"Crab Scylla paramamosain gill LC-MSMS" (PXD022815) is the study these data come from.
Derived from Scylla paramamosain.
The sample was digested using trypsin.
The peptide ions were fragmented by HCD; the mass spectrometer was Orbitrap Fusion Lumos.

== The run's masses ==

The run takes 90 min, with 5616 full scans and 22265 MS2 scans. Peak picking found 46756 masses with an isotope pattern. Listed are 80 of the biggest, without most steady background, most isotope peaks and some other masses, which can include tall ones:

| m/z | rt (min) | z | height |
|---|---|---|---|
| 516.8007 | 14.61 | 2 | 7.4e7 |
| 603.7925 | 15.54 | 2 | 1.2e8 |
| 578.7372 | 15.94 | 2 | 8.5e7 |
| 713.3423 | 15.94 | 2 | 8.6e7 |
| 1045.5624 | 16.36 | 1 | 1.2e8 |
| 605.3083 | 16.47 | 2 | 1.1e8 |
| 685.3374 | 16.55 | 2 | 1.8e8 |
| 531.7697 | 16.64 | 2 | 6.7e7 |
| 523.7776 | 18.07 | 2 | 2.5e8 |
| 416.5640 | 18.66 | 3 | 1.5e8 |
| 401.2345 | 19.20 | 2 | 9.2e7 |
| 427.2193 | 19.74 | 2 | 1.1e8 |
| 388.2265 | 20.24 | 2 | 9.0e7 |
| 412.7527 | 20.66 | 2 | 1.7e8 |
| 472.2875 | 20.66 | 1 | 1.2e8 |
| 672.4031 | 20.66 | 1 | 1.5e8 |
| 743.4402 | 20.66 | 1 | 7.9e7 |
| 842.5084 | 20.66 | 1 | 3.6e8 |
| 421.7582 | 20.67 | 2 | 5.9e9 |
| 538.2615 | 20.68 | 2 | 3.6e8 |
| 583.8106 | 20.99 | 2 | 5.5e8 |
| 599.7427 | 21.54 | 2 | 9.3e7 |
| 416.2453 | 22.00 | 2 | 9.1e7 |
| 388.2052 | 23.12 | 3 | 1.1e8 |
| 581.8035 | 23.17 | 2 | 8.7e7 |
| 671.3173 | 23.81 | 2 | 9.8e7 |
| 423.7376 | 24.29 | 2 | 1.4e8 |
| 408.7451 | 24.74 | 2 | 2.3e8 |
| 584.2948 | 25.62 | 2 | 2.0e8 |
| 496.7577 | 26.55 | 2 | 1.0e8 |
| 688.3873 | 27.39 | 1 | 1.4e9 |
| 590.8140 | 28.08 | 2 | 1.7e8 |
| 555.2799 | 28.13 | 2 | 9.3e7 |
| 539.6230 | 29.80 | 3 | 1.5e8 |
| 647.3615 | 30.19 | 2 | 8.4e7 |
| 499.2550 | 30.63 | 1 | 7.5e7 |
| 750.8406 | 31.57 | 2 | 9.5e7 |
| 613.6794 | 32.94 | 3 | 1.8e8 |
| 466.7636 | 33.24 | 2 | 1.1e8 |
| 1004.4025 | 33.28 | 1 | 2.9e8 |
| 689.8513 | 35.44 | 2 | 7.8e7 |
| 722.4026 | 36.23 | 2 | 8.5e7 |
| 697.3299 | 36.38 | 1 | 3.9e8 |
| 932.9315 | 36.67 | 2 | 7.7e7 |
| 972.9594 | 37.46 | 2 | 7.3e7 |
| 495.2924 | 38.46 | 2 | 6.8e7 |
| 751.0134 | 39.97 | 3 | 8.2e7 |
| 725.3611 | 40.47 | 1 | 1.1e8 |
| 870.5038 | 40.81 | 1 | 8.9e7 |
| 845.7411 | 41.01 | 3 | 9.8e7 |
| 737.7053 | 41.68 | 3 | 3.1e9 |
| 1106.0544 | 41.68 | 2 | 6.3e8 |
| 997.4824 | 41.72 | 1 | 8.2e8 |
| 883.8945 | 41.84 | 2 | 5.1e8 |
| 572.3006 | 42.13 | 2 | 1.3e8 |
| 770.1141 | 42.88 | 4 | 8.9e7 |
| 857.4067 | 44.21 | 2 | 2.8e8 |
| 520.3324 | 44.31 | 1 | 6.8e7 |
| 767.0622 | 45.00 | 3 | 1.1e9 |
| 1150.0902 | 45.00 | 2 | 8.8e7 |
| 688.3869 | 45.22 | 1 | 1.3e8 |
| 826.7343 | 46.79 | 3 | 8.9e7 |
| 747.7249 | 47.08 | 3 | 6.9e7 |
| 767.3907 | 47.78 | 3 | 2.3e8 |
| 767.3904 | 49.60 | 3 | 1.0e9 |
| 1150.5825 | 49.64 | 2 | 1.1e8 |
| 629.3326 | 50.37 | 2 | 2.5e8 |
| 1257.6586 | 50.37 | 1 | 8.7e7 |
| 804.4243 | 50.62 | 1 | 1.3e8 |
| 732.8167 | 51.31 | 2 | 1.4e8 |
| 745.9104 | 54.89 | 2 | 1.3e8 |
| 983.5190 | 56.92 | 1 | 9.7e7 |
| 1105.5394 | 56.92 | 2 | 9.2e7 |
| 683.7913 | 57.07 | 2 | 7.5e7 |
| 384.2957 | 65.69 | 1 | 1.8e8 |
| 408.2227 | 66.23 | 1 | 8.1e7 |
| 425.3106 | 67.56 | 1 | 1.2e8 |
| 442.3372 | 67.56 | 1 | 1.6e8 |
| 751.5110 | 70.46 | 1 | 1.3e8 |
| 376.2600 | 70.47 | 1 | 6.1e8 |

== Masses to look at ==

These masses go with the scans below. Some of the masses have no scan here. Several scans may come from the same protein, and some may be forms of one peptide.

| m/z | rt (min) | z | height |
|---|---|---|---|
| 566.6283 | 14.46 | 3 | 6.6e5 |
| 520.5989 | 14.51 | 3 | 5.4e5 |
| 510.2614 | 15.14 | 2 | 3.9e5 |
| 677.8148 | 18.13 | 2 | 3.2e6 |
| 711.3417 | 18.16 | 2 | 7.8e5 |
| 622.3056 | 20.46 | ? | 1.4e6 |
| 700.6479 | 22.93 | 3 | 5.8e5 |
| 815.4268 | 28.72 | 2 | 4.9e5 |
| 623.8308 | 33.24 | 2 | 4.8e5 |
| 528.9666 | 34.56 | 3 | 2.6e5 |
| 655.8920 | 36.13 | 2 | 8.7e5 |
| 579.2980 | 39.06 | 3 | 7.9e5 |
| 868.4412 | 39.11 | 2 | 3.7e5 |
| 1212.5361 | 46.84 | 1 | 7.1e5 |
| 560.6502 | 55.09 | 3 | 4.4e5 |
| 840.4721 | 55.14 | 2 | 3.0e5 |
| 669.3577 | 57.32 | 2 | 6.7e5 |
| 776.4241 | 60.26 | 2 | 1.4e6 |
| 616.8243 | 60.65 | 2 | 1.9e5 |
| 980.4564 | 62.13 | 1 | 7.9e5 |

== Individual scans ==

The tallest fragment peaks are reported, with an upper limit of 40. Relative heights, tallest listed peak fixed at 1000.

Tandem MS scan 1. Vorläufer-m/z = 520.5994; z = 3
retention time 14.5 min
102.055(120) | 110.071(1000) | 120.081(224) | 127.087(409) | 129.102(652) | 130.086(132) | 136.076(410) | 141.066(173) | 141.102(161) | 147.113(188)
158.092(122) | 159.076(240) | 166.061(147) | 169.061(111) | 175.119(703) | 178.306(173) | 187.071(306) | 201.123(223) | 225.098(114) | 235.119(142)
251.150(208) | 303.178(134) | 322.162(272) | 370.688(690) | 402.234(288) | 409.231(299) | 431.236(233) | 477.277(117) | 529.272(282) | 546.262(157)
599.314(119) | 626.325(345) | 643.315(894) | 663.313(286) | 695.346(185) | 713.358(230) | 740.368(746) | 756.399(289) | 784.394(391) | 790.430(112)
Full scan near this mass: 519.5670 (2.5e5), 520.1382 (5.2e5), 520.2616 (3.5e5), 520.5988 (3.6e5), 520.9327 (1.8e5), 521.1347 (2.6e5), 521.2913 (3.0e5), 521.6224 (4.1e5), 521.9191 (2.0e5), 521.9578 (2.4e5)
Match: RPISGDSAIM(+15.99)NPASK
Probability correct: 90%
Protein: Clathrin heavy chain (O3P69_010725, A0AAW0TFG8)
What each peak is: y1 (147.113), y4 (402.234), y6 (663.313), b6 (626.325), b7 (713.358), b8 (784.394), y1-H2O (129.102), y1-NH3 (130.086), y6-CH4SO (599.314), b3-H2O++ (175.119), b7-H2O (695.346), a8 (756.399)

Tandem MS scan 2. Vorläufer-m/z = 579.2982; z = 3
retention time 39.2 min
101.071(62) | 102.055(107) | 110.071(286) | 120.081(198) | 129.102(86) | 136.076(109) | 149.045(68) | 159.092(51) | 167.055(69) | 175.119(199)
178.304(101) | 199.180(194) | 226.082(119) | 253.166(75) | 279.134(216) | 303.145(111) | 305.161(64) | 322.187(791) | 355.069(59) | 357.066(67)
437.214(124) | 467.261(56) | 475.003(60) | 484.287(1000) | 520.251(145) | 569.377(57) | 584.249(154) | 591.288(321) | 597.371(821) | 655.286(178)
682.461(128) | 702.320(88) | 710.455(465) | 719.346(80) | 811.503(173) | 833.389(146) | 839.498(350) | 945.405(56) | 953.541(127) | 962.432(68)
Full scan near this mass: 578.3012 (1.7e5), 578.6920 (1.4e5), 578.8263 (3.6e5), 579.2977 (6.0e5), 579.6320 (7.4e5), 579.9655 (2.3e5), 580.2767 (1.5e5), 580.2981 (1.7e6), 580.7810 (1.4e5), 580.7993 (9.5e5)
Match: IRVDILENQAM(+15.99)DFR
Probability correct: 99%
Protein: Glutathione S-transferase (O3P69_015241, A0AAW0T3Z3)
What each peak is: y1 (175.119), y2 (322.187), y3 (437.214), y4 (584.249), y5 (655.286), b4 (484.287), b5 (597.371), b6 (710.455), b7 (839.498), b8 (953.541), y2-NH3 (305.161), y4-CH4SO (520.251), y5-CH4SO (591.288), y6-CH4SO (719.346), y7-CH4SO (833.389), y8-CH4SO (962.432), b2-NH3 (253.166), b4-NH3 (467.261), a5 (569.377), a6 (682.461), a7 (811.503), immonium Q (101.071), immonium E (102.055), immonium F (120.081)

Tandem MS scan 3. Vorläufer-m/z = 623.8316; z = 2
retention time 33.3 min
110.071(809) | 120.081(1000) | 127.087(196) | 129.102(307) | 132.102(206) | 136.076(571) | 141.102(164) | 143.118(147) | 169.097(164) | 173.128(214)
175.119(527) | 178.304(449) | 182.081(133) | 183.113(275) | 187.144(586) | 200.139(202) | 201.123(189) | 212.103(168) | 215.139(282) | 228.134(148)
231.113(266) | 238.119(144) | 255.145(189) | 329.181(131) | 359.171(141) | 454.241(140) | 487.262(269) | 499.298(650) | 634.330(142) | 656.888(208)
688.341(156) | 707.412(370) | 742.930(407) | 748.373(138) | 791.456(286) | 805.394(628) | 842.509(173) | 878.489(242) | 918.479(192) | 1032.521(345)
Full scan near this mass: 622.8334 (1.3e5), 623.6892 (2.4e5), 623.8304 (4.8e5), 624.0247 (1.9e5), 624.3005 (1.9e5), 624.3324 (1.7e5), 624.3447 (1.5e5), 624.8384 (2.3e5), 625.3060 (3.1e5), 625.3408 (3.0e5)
Match: TLNLGNFPAGSR
Probability correct: 99%
Protein: Uncharacterized protein (O3P69_018790, A0AAW0SRS4)
What each peak is: y1 (175.119), y5 (487.262), y6 (634.330), y7 (748.373), y8 (805.394), y9 (918.479), y10 (1032.521), b2 (215.139), b3 (329.181), a2 (187.144), int. NFP (359.171), immonium F (120.081)

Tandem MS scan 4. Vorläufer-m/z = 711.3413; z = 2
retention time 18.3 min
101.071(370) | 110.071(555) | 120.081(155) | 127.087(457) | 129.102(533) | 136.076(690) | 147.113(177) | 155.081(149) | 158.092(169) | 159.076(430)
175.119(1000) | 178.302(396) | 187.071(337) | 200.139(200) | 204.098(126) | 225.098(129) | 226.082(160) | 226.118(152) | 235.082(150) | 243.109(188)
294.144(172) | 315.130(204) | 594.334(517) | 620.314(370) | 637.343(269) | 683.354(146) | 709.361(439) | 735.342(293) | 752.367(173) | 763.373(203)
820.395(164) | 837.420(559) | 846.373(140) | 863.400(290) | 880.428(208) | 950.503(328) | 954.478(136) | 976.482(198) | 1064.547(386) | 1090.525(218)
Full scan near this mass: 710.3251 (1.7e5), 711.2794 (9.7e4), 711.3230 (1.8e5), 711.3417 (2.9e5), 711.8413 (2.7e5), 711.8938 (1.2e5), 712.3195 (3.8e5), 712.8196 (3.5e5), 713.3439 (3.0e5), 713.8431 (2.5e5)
Match: no reliable match

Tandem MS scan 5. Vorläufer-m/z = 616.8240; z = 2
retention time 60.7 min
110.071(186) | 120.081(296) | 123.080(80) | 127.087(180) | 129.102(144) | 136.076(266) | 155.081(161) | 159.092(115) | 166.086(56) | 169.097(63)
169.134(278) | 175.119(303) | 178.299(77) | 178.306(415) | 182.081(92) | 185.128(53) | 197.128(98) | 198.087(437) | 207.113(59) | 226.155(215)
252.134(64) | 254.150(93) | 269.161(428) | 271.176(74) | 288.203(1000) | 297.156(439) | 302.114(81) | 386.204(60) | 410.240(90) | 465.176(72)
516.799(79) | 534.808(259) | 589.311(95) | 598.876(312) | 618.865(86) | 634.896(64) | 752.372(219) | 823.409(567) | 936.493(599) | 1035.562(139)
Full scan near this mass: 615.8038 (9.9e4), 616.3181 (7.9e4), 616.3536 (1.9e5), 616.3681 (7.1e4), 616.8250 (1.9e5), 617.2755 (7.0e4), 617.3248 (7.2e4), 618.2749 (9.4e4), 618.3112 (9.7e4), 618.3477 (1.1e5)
Match: (+43.01)-GPVLAYWDIR
Probability correct: 85%
Also possible: something else (15%)
Protein: Glutathione S-transferase (O3P69_015241, A0AAW0T3Z3)
What each peak is: y1 (175.119), y2 (288.203), y4 (589.311), y5 (752.372), y6 (823.409), y7 (936.493), y8 (1035.562), b2 (198.087), b3 (297.156), b4 (410.240), y2-NH3 (271.176), y3-NH3 (386.204), a3 (269.161), int. PV-CO (169.134), int. LA (185.128), int. PV (197.128), int. WD (302.114), int. YWD (465.176), immonium Y (136.076), immonium W (159.092)

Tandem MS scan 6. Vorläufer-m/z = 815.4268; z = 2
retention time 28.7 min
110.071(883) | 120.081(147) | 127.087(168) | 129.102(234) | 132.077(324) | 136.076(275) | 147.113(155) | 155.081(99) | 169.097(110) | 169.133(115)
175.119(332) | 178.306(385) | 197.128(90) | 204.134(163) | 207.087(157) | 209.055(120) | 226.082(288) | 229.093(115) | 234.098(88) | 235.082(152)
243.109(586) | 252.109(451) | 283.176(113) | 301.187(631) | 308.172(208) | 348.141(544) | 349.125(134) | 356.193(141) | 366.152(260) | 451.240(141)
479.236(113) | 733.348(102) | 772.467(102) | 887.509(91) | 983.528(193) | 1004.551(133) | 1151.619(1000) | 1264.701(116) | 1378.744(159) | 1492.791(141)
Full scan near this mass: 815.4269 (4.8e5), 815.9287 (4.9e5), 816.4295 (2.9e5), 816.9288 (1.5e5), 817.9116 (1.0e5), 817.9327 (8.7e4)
Match: NQISVGSQSEVSLPGK
Probability correct: 90%
Protein: Filamin-A (O3P69_013002, A0AAW0TTV3)
What each peak is: y1 (147.113), y2 (204.134), y3 (301.187), b2 (243.109), b3 (356.193), y1-H2O (129.102), y3-H2O (283.176), b2-NH3 (226.082)

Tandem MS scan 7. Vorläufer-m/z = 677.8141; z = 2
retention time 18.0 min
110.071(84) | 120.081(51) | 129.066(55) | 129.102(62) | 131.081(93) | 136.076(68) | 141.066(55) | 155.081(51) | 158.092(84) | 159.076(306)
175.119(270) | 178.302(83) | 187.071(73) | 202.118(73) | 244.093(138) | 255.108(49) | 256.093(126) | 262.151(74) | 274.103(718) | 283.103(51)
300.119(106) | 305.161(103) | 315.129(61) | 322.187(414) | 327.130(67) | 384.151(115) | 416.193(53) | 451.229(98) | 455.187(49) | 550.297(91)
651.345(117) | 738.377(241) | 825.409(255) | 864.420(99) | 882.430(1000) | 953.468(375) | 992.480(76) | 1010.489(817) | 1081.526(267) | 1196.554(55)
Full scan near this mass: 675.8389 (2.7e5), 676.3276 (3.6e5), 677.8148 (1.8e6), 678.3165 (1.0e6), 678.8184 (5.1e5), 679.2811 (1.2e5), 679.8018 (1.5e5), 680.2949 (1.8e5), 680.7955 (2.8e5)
Match: TGDAGAGSSTVEFR
Probability correct: 99%
Protein: Plectin/eS10 N-terminal domain-containing protein (O3P69_016606, A0AAW0SY20)
What each peak is: y1 (175.119), y2 (322.187), y3 (451.229), y4 (550.297), y5 (651.345), y6 (738.377), y7 (825.409), y8 (882.430), y9 (953.468), y10 (1010.489), y11 (1081.526), y12 (1196.554), b2 (159.076), b3 (274.103), y1-NH3 (158.092), y2-NH3 (305.161), y8-H2O (864.420), y10-H2O (992.480), b2-H2O (141.066), b3-H2O (256.093), b4-H2O (327.130), b5-H2O (384.151), b6-H2O (455.187), a2 (131.081), int. AG (129.066), int. DA (187.071), int. GDA (244.093), int. DAGA (315.129), immonium F (120.081)

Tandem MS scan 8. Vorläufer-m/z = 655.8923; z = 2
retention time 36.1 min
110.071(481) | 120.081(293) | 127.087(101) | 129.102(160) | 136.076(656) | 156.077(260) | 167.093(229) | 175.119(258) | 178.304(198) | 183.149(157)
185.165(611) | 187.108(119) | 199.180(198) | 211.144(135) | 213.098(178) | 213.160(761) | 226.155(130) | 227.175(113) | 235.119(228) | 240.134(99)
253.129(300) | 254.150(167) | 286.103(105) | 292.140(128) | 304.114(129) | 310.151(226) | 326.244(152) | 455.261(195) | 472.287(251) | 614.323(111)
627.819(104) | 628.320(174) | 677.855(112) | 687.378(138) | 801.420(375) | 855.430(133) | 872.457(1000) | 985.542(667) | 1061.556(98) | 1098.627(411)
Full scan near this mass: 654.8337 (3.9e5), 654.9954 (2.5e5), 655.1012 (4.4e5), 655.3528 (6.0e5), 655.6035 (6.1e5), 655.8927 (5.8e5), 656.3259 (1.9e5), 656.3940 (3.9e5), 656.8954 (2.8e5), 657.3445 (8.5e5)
Match: LVIIANNTPSLR
Probability correct: 99%
Protein: Large ribosomal subunit protein eL30 (O3P69_004423, A0AAW0UBX9)
What each peak is: y1 (175.119), y4 (472.287), y6 (687.378), y7 (801.420), y8 (872.457), y9 (985.542), y10 (1098.627), b2 (213.160), b3 (326.244), y4-NH3 (455.261), y8-NH3 (855.430), a2 (185.165), int. II-CO (199.180), int. II (227.175)

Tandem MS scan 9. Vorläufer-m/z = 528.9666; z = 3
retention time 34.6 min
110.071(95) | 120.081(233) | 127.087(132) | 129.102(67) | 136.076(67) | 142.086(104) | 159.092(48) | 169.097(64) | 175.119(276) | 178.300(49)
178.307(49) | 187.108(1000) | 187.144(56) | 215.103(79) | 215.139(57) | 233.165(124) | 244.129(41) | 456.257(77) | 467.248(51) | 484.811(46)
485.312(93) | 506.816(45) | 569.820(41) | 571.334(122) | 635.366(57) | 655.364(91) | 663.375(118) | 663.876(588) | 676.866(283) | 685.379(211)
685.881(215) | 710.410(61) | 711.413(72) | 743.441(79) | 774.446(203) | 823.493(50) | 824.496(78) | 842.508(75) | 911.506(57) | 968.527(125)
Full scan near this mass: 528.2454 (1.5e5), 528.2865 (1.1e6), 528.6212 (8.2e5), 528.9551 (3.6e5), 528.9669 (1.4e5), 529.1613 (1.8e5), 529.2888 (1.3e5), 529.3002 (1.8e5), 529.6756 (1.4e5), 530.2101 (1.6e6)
Match: LFSVGIGHGASTALVR
Probability correct: 90%
Protein: Uncharacterized protein (O3P69_018790, A0AAW0SRS4)
What each peak is: y1 (175.119), y8 (774.446), y9 (911.506), y9++ (456.257), y10 (968.527), y12++ (569.820), a2 (233.165), int. SVG (244.129), immonium H (110.071), immonium F (120.081)

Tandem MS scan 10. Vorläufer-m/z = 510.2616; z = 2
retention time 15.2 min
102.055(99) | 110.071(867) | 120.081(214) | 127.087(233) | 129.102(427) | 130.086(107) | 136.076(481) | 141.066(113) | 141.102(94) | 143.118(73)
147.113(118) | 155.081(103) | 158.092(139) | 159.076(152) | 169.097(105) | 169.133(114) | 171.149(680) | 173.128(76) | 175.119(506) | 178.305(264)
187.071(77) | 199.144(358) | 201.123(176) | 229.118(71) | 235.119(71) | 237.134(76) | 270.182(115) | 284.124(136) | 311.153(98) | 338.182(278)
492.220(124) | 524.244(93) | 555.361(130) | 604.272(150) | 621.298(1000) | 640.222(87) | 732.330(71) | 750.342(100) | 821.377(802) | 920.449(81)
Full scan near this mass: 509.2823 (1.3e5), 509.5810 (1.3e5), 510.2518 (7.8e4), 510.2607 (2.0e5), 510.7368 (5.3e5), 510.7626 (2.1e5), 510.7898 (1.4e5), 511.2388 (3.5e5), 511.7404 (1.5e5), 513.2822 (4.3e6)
Match: VVAEPGEYR
Probability correct: 99%
Protein: Filamin-A (O3P69_013002, A0AAW0TTV3)
What each peak is: y1 (175.119), y2 (338.182), y4 (524.244), y5 (621.298), y5++ (311.153), y6 (750.342), y7 (821.377), y8 (920.449), b2 (199.144), b3 (270.182), y1-NH3 (158.092), y5-NH3 (604.272), y6-H2O (732.330), a2 (171.149), int. PG-CO (127.087), int. PG (155.081), int. GE-CO (159.076), int. GE (187.071), int. EPG (284.124), immonium E (102.055), immonium Y (136.076)

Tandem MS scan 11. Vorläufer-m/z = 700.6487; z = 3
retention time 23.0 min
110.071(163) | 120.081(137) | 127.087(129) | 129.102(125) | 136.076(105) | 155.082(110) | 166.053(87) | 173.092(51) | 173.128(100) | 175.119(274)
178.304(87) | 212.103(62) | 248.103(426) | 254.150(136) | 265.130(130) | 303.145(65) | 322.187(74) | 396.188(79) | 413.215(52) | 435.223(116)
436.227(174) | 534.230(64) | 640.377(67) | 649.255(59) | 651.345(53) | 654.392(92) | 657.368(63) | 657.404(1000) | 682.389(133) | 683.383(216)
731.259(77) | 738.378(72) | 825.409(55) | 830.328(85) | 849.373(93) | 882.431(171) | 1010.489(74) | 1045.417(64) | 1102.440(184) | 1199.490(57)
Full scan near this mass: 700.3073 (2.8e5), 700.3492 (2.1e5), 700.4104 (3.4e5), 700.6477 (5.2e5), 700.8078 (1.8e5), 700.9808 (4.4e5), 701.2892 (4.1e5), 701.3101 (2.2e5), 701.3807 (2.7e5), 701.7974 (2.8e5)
Match: (+43.01)-APSGM(+15.99)DKTGDAGAGSSTVEFR
Probability correct: 25%
Also possible: APSGM(+15.99)DK(+43.01)TGDAGAGSSTVEFR (15%); something else (60%)
Protein: Plectin/eS10 N-terminal domain-containing protein (O3P69_016606, A0AAW0SY20), if the peptide is right
What each peak is, taking the likeliest candidate: y1 (175.119), y2 (322.187), y5 (651.345), y6 (738.378), y7 (825.409), y8 (882.431), y10 (1010.489), b2 (212.103), b8-NH3 (830.328), immonium F (120.081)

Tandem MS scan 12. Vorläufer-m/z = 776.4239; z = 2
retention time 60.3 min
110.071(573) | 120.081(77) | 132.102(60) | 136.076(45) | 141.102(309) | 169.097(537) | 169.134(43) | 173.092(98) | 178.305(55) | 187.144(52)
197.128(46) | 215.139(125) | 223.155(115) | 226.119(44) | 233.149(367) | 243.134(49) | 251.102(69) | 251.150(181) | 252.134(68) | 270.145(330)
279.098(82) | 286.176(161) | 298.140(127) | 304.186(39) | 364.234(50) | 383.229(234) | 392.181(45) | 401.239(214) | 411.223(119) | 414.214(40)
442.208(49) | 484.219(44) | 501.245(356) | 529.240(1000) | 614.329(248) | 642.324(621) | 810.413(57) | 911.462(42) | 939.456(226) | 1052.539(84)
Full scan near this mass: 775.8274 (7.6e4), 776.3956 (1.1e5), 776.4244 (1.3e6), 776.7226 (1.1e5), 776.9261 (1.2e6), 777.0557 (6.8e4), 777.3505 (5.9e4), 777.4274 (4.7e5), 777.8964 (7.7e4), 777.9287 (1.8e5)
Match: DYLHLPAEIVPATL
Probability correct: 99%
Protein: Plectin/eS10 N-terminal domain-containing protein (O3P69_016606, A0AAW0SY20)
What each peak is: y1 (132.102), y2 (233.149), y3 (304.186), y4 (401.239), b2 (279.098), b3 (392.181), b4 (529.240), b5 (642.324), b7 (810.413), b8 (939.456), b9 (1052.539), y2-H2O (215.139), y3-H2O (286.176), y4-H2O (383.229), a2 (251.102), a4 (501.245), a5 (614.329), a8 (911.462), int. PA-CO (141.102), int. PA (169.097), int. VP-CO (169.134), int. AT (173.092), int. VP (197.128), int. LH-CO (223.155), int. EI (243.134), int. LH (251.150), int. PAT-H2O (252.134), int. PAT (270.145), int. PAE (298.140), int. LHL (364.234), int. LPAE (411.223), int. YLH (414.214), immonium H (110.071), immonium Y (136.076)

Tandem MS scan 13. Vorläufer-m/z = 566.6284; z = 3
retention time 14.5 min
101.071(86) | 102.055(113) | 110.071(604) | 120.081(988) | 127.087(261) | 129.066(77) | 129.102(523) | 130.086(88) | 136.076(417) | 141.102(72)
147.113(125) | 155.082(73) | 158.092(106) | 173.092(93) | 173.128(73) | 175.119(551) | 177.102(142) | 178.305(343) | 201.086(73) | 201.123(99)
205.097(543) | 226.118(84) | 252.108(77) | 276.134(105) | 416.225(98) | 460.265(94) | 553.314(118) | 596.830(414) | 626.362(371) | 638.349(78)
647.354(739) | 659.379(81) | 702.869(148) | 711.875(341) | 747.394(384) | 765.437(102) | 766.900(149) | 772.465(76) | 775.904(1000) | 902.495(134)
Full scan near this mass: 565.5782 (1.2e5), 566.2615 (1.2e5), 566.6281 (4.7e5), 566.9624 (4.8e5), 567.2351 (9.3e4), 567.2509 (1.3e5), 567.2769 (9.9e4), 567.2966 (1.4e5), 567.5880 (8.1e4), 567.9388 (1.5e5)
Match: FGAETSSVHRPLPSGR
Probability correct: 99%
Protein: Peptidase S1 domain-containing protein (O3P69_012142, A0AAW0TBV6)
What each peak is: y1 (175.119), y4 (416.225), y6 (626.362), y8++ (460.265), y10++ (553.314), y11++ (596.830), y12++ (647.354), y13++ (711.875), y14++ (747.394), y15++ (775.904), b2 (205.097), b3 (276.134), y1-NH3 (158.092), y7-NH3 (765.437), y8-NH3 (902.495), y12-H2O++ (638.349), y13-H2O++ (702.869), y15-H2O++ (766.900), a2 (177.102), int. GA-CO (101.071), int. GA (129.066), int. AE-CO (173.092), int. AE (201.086), immonium E (102.055), immonium H (110.071), immonium F (120.081)

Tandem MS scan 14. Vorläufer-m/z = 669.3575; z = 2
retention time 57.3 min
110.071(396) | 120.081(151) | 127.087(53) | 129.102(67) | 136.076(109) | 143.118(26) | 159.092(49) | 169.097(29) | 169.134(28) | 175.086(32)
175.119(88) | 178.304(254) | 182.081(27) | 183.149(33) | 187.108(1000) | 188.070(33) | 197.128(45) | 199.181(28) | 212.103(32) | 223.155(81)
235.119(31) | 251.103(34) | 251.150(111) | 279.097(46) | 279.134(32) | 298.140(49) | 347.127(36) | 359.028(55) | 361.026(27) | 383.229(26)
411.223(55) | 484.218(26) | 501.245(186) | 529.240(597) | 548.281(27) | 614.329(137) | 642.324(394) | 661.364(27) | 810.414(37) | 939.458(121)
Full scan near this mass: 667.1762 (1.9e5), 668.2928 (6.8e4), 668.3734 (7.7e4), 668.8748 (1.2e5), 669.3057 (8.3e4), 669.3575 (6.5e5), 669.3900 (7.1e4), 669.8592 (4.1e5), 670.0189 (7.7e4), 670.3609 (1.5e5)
Compared with scan 12, the neutral mass is about 214.13 Da lighter. The peaks in common include scan 12's b2, b4, b5, b7 and b8. Moved by the same mass: scan 12's y4 to 187.108 (y2 here).
Match: DYLHLPAEIVPA
Probability correct: 99%
Protein: Plectin/eS10 N-terminal domain-containing protein (O3P69_016606, A0AAW0SY20)
What each peak is: y2 (187.108), b2 (279.097), b4 (529.240), b5 (642.324), b7 (810.414), b8 (939.458), y2-H2O (169.097), a2 (251.103), a4 (501.245), a5 (614.329), int. VP-CO (169.134), int. VP (197.128), int. LH-CO (223.155), int. LH (251.150), int. PAE (298.140), int. LPAE (411.223), immonium H (110.071), immonium Y (136.076)

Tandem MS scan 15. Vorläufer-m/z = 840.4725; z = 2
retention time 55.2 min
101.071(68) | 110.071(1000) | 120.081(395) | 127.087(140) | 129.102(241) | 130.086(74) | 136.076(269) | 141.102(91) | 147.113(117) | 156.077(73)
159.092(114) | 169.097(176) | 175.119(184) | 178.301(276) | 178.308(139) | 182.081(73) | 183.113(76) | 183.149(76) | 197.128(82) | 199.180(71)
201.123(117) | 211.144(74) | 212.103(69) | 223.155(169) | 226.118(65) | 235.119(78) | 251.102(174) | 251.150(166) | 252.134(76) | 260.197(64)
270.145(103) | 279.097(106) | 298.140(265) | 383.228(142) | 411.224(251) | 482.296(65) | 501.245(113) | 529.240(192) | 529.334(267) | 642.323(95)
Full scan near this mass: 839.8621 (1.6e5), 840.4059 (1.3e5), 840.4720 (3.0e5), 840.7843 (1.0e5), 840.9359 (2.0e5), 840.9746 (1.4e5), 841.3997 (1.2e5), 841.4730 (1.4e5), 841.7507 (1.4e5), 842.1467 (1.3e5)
Relative to scan 12, this peptide measures about 128.10 Da heavier. The peaks in common include scan 12's b2, b4 and b5. Moved by the same mass: scan 12's y1 to 260.197 (y2 here), y4 to 529.334 (y5 here).
Match: DYLHLPAEIVPATLK
Probability correct: 90%
Protein: Plectin/eS10 N-terminal domain-containing protein (O3P69_016606, A0AAW0SY20)
What each peak is: y1 (147.113), y2 (260.197), y5 (529.334), b2 (279.097), b4 (529.240), b5 (642.323), y1-H2O (129.102), y1-NH3 (130.086), a2 (251.102), a4 (501.245), int. PAT-H2O (252.134), int. PAT (270.145), int. PAE (298.140), int. PATL (383.228), int. LPAE (411.224), immonium H (110.071), immonium Y (136.076)

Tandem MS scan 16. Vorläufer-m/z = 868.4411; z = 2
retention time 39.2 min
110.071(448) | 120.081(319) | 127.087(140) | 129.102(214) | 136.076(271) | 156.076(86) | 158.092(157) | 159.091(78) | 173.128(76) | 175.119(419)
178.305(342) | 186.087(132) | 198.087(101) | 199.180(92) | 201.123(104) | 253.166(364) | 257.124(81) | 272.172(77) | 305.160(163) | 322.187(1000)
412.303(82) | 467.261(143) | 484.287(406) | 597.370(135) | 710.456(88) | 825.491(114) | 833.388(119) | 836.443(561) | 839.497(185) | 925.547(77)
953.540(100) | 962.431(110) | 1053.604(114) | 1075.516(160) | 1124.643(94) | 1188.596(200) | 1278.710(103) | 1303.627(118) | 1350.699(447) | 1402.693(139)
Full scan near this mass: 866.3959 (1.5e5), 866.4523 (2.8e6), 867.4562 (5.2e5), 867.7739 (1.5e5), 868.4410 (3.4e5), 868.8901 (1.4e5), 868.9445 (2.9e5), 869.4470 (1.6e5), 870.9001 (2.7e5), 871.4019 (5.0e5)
The same neutral mass as scan 2, in a different charge state and at about the same time. Shared peaks include scan 2's b4, b5, b6, b7, b8, y1 and y2.
Match: IRVDILENQAM(+15.99)DFR
Probability correct: 99%
Protein: Glutathione S-transferase (O3P69_015241, A0AAW0T3Z3)
What each peak is: y1 (175.119), y2 (322.187), b4 (484.287), b5 (597.370), b6 (710.456), b7 (839.497), b8 (953.540), y1-NH3 (158.092), y2-NH3 (305.160), y7-CH4SO (833.388), y8-CH4SO (962.431), y9-CH4SO (1075.516), y10-CH4SO (1188.596), y11-CH4SO (1303.627), y12-CH4SO (1402.693), b2-NH3 (253.166), b4-NH3 (467.261), b12-CH4SO (1350.699), a8 (925.547), p-CH4SO++ (836.443), immonium F (120.081)

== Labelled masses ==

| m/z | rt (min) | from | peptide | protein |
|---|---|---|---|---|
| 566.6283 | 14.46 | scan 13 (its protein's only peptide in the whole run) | FGAETSSVHRPLPSGR | Peptidase S1 domain-containing protein (A0AAW0TBV6) (rests on one peptide) |
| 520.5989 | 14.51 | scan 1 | RPISGDSAIM(+15.99)NPASK | Clathrin heavy chain (A0AAW0TFG8) |
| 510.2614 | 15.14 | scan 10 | VVAEPGEYR | Filamin-A (A0AAW0TTV3) |
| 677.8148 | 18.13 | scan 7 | TGDAGAGSSTVEFR | Plectin/eS10 N-terminal domain-containing protein (A0AAW0SY20) |
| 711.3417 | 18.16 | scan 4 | unlabelled | - |
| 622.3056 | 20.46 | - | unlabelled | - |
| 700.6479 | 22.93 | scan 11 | (+43.01)-APSGM(+15.99)DKTGDAGAGSSTVEFR (only a guess) | Plectin/eS10 N-terminal domain-containing protein (A0AAW0SY20), if the peptide is right |
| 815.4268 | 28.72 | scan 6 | NQISVGSQSEVSLPGK | Filamin-A (A0AAW0TTV3) |
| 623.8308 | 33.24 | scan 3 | TLNLGNFPAGSR | Uncharacterized protein (A0AAW0SRS4) |
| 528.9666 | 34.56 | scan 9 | LFSVGIGHGASTALVR | Uncharacterized protein (A0AAW0SRS4) |
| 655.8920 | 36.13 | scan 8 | LVIIANNTPSLR | Large ribosomal subunit protein eL30 (A0AAW0UBX9) |
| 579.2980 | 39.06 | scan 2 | IRVDILENQAM(+15.99)DFR | Glutathione S-transferase (A0AAW0T3Z3) |
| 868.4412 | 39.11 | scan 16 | IRVDILENQAM(+15.99)DFR | Glutathione S-transferase (A0AAW0T3Z3) |
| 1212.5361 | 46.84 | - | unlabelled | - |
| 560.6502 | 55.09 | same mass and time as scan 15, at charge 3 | DYLHLPAEIVPATLK | Plectin/eS10 N-terminal domain-containing protein (A0AAW0SY20) |
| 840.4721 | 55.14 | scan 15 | DYLHLPAEIVPATLK | Plectin/eS10 N-terminal domain-containing protein (A0AAW0SY20) |
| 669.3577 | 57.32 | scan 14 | DYLHLPAEIVPA | Plectin/eS10 N-terminal domain-containing protein (A0AAW0SY20) |
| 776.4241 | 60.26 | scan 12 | DYLHLPAEIVPATL | Plectin/eS10 N-terminal domain-containing protein (A0AAW0SY20) |
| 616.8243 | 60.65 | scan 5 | (+43.01)-GPVLAYWDIR | Glutathione S-transferase (A0AAW0T3Z3) |
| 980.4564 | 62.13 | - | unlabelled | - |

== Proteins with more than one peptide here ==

- Scans 2, 5 and 16: 2 peptides of Glutathione S-transferase (O3P69_015241, A0AAW0T3Z3). These scans cover residues 2-11 and 95-108 of its 217 residues.
- Scans 3 and 9: 2 peptides of Uncharacterized protein (O3P69_018790, A0AAW0SRS4). These scans cover residues 132-143 and 428-443 of its 546 residues.
- Scans 6 and 10: 2 peptides of Filamin-A (O3P69_013002, A0AAW0TTV3). These scans cover residues 576-591 and 917-925 of its 1265 residues.
- Scans 7, 12, 14 and 15: 4 peptides of Plectin/eS10 N-terminal domain-containing protein (O3P69_016606, A0AAW0SY20). These scans cover residues 79-93 and 131-144 of its 155 residues. Scan 11 may belong here too.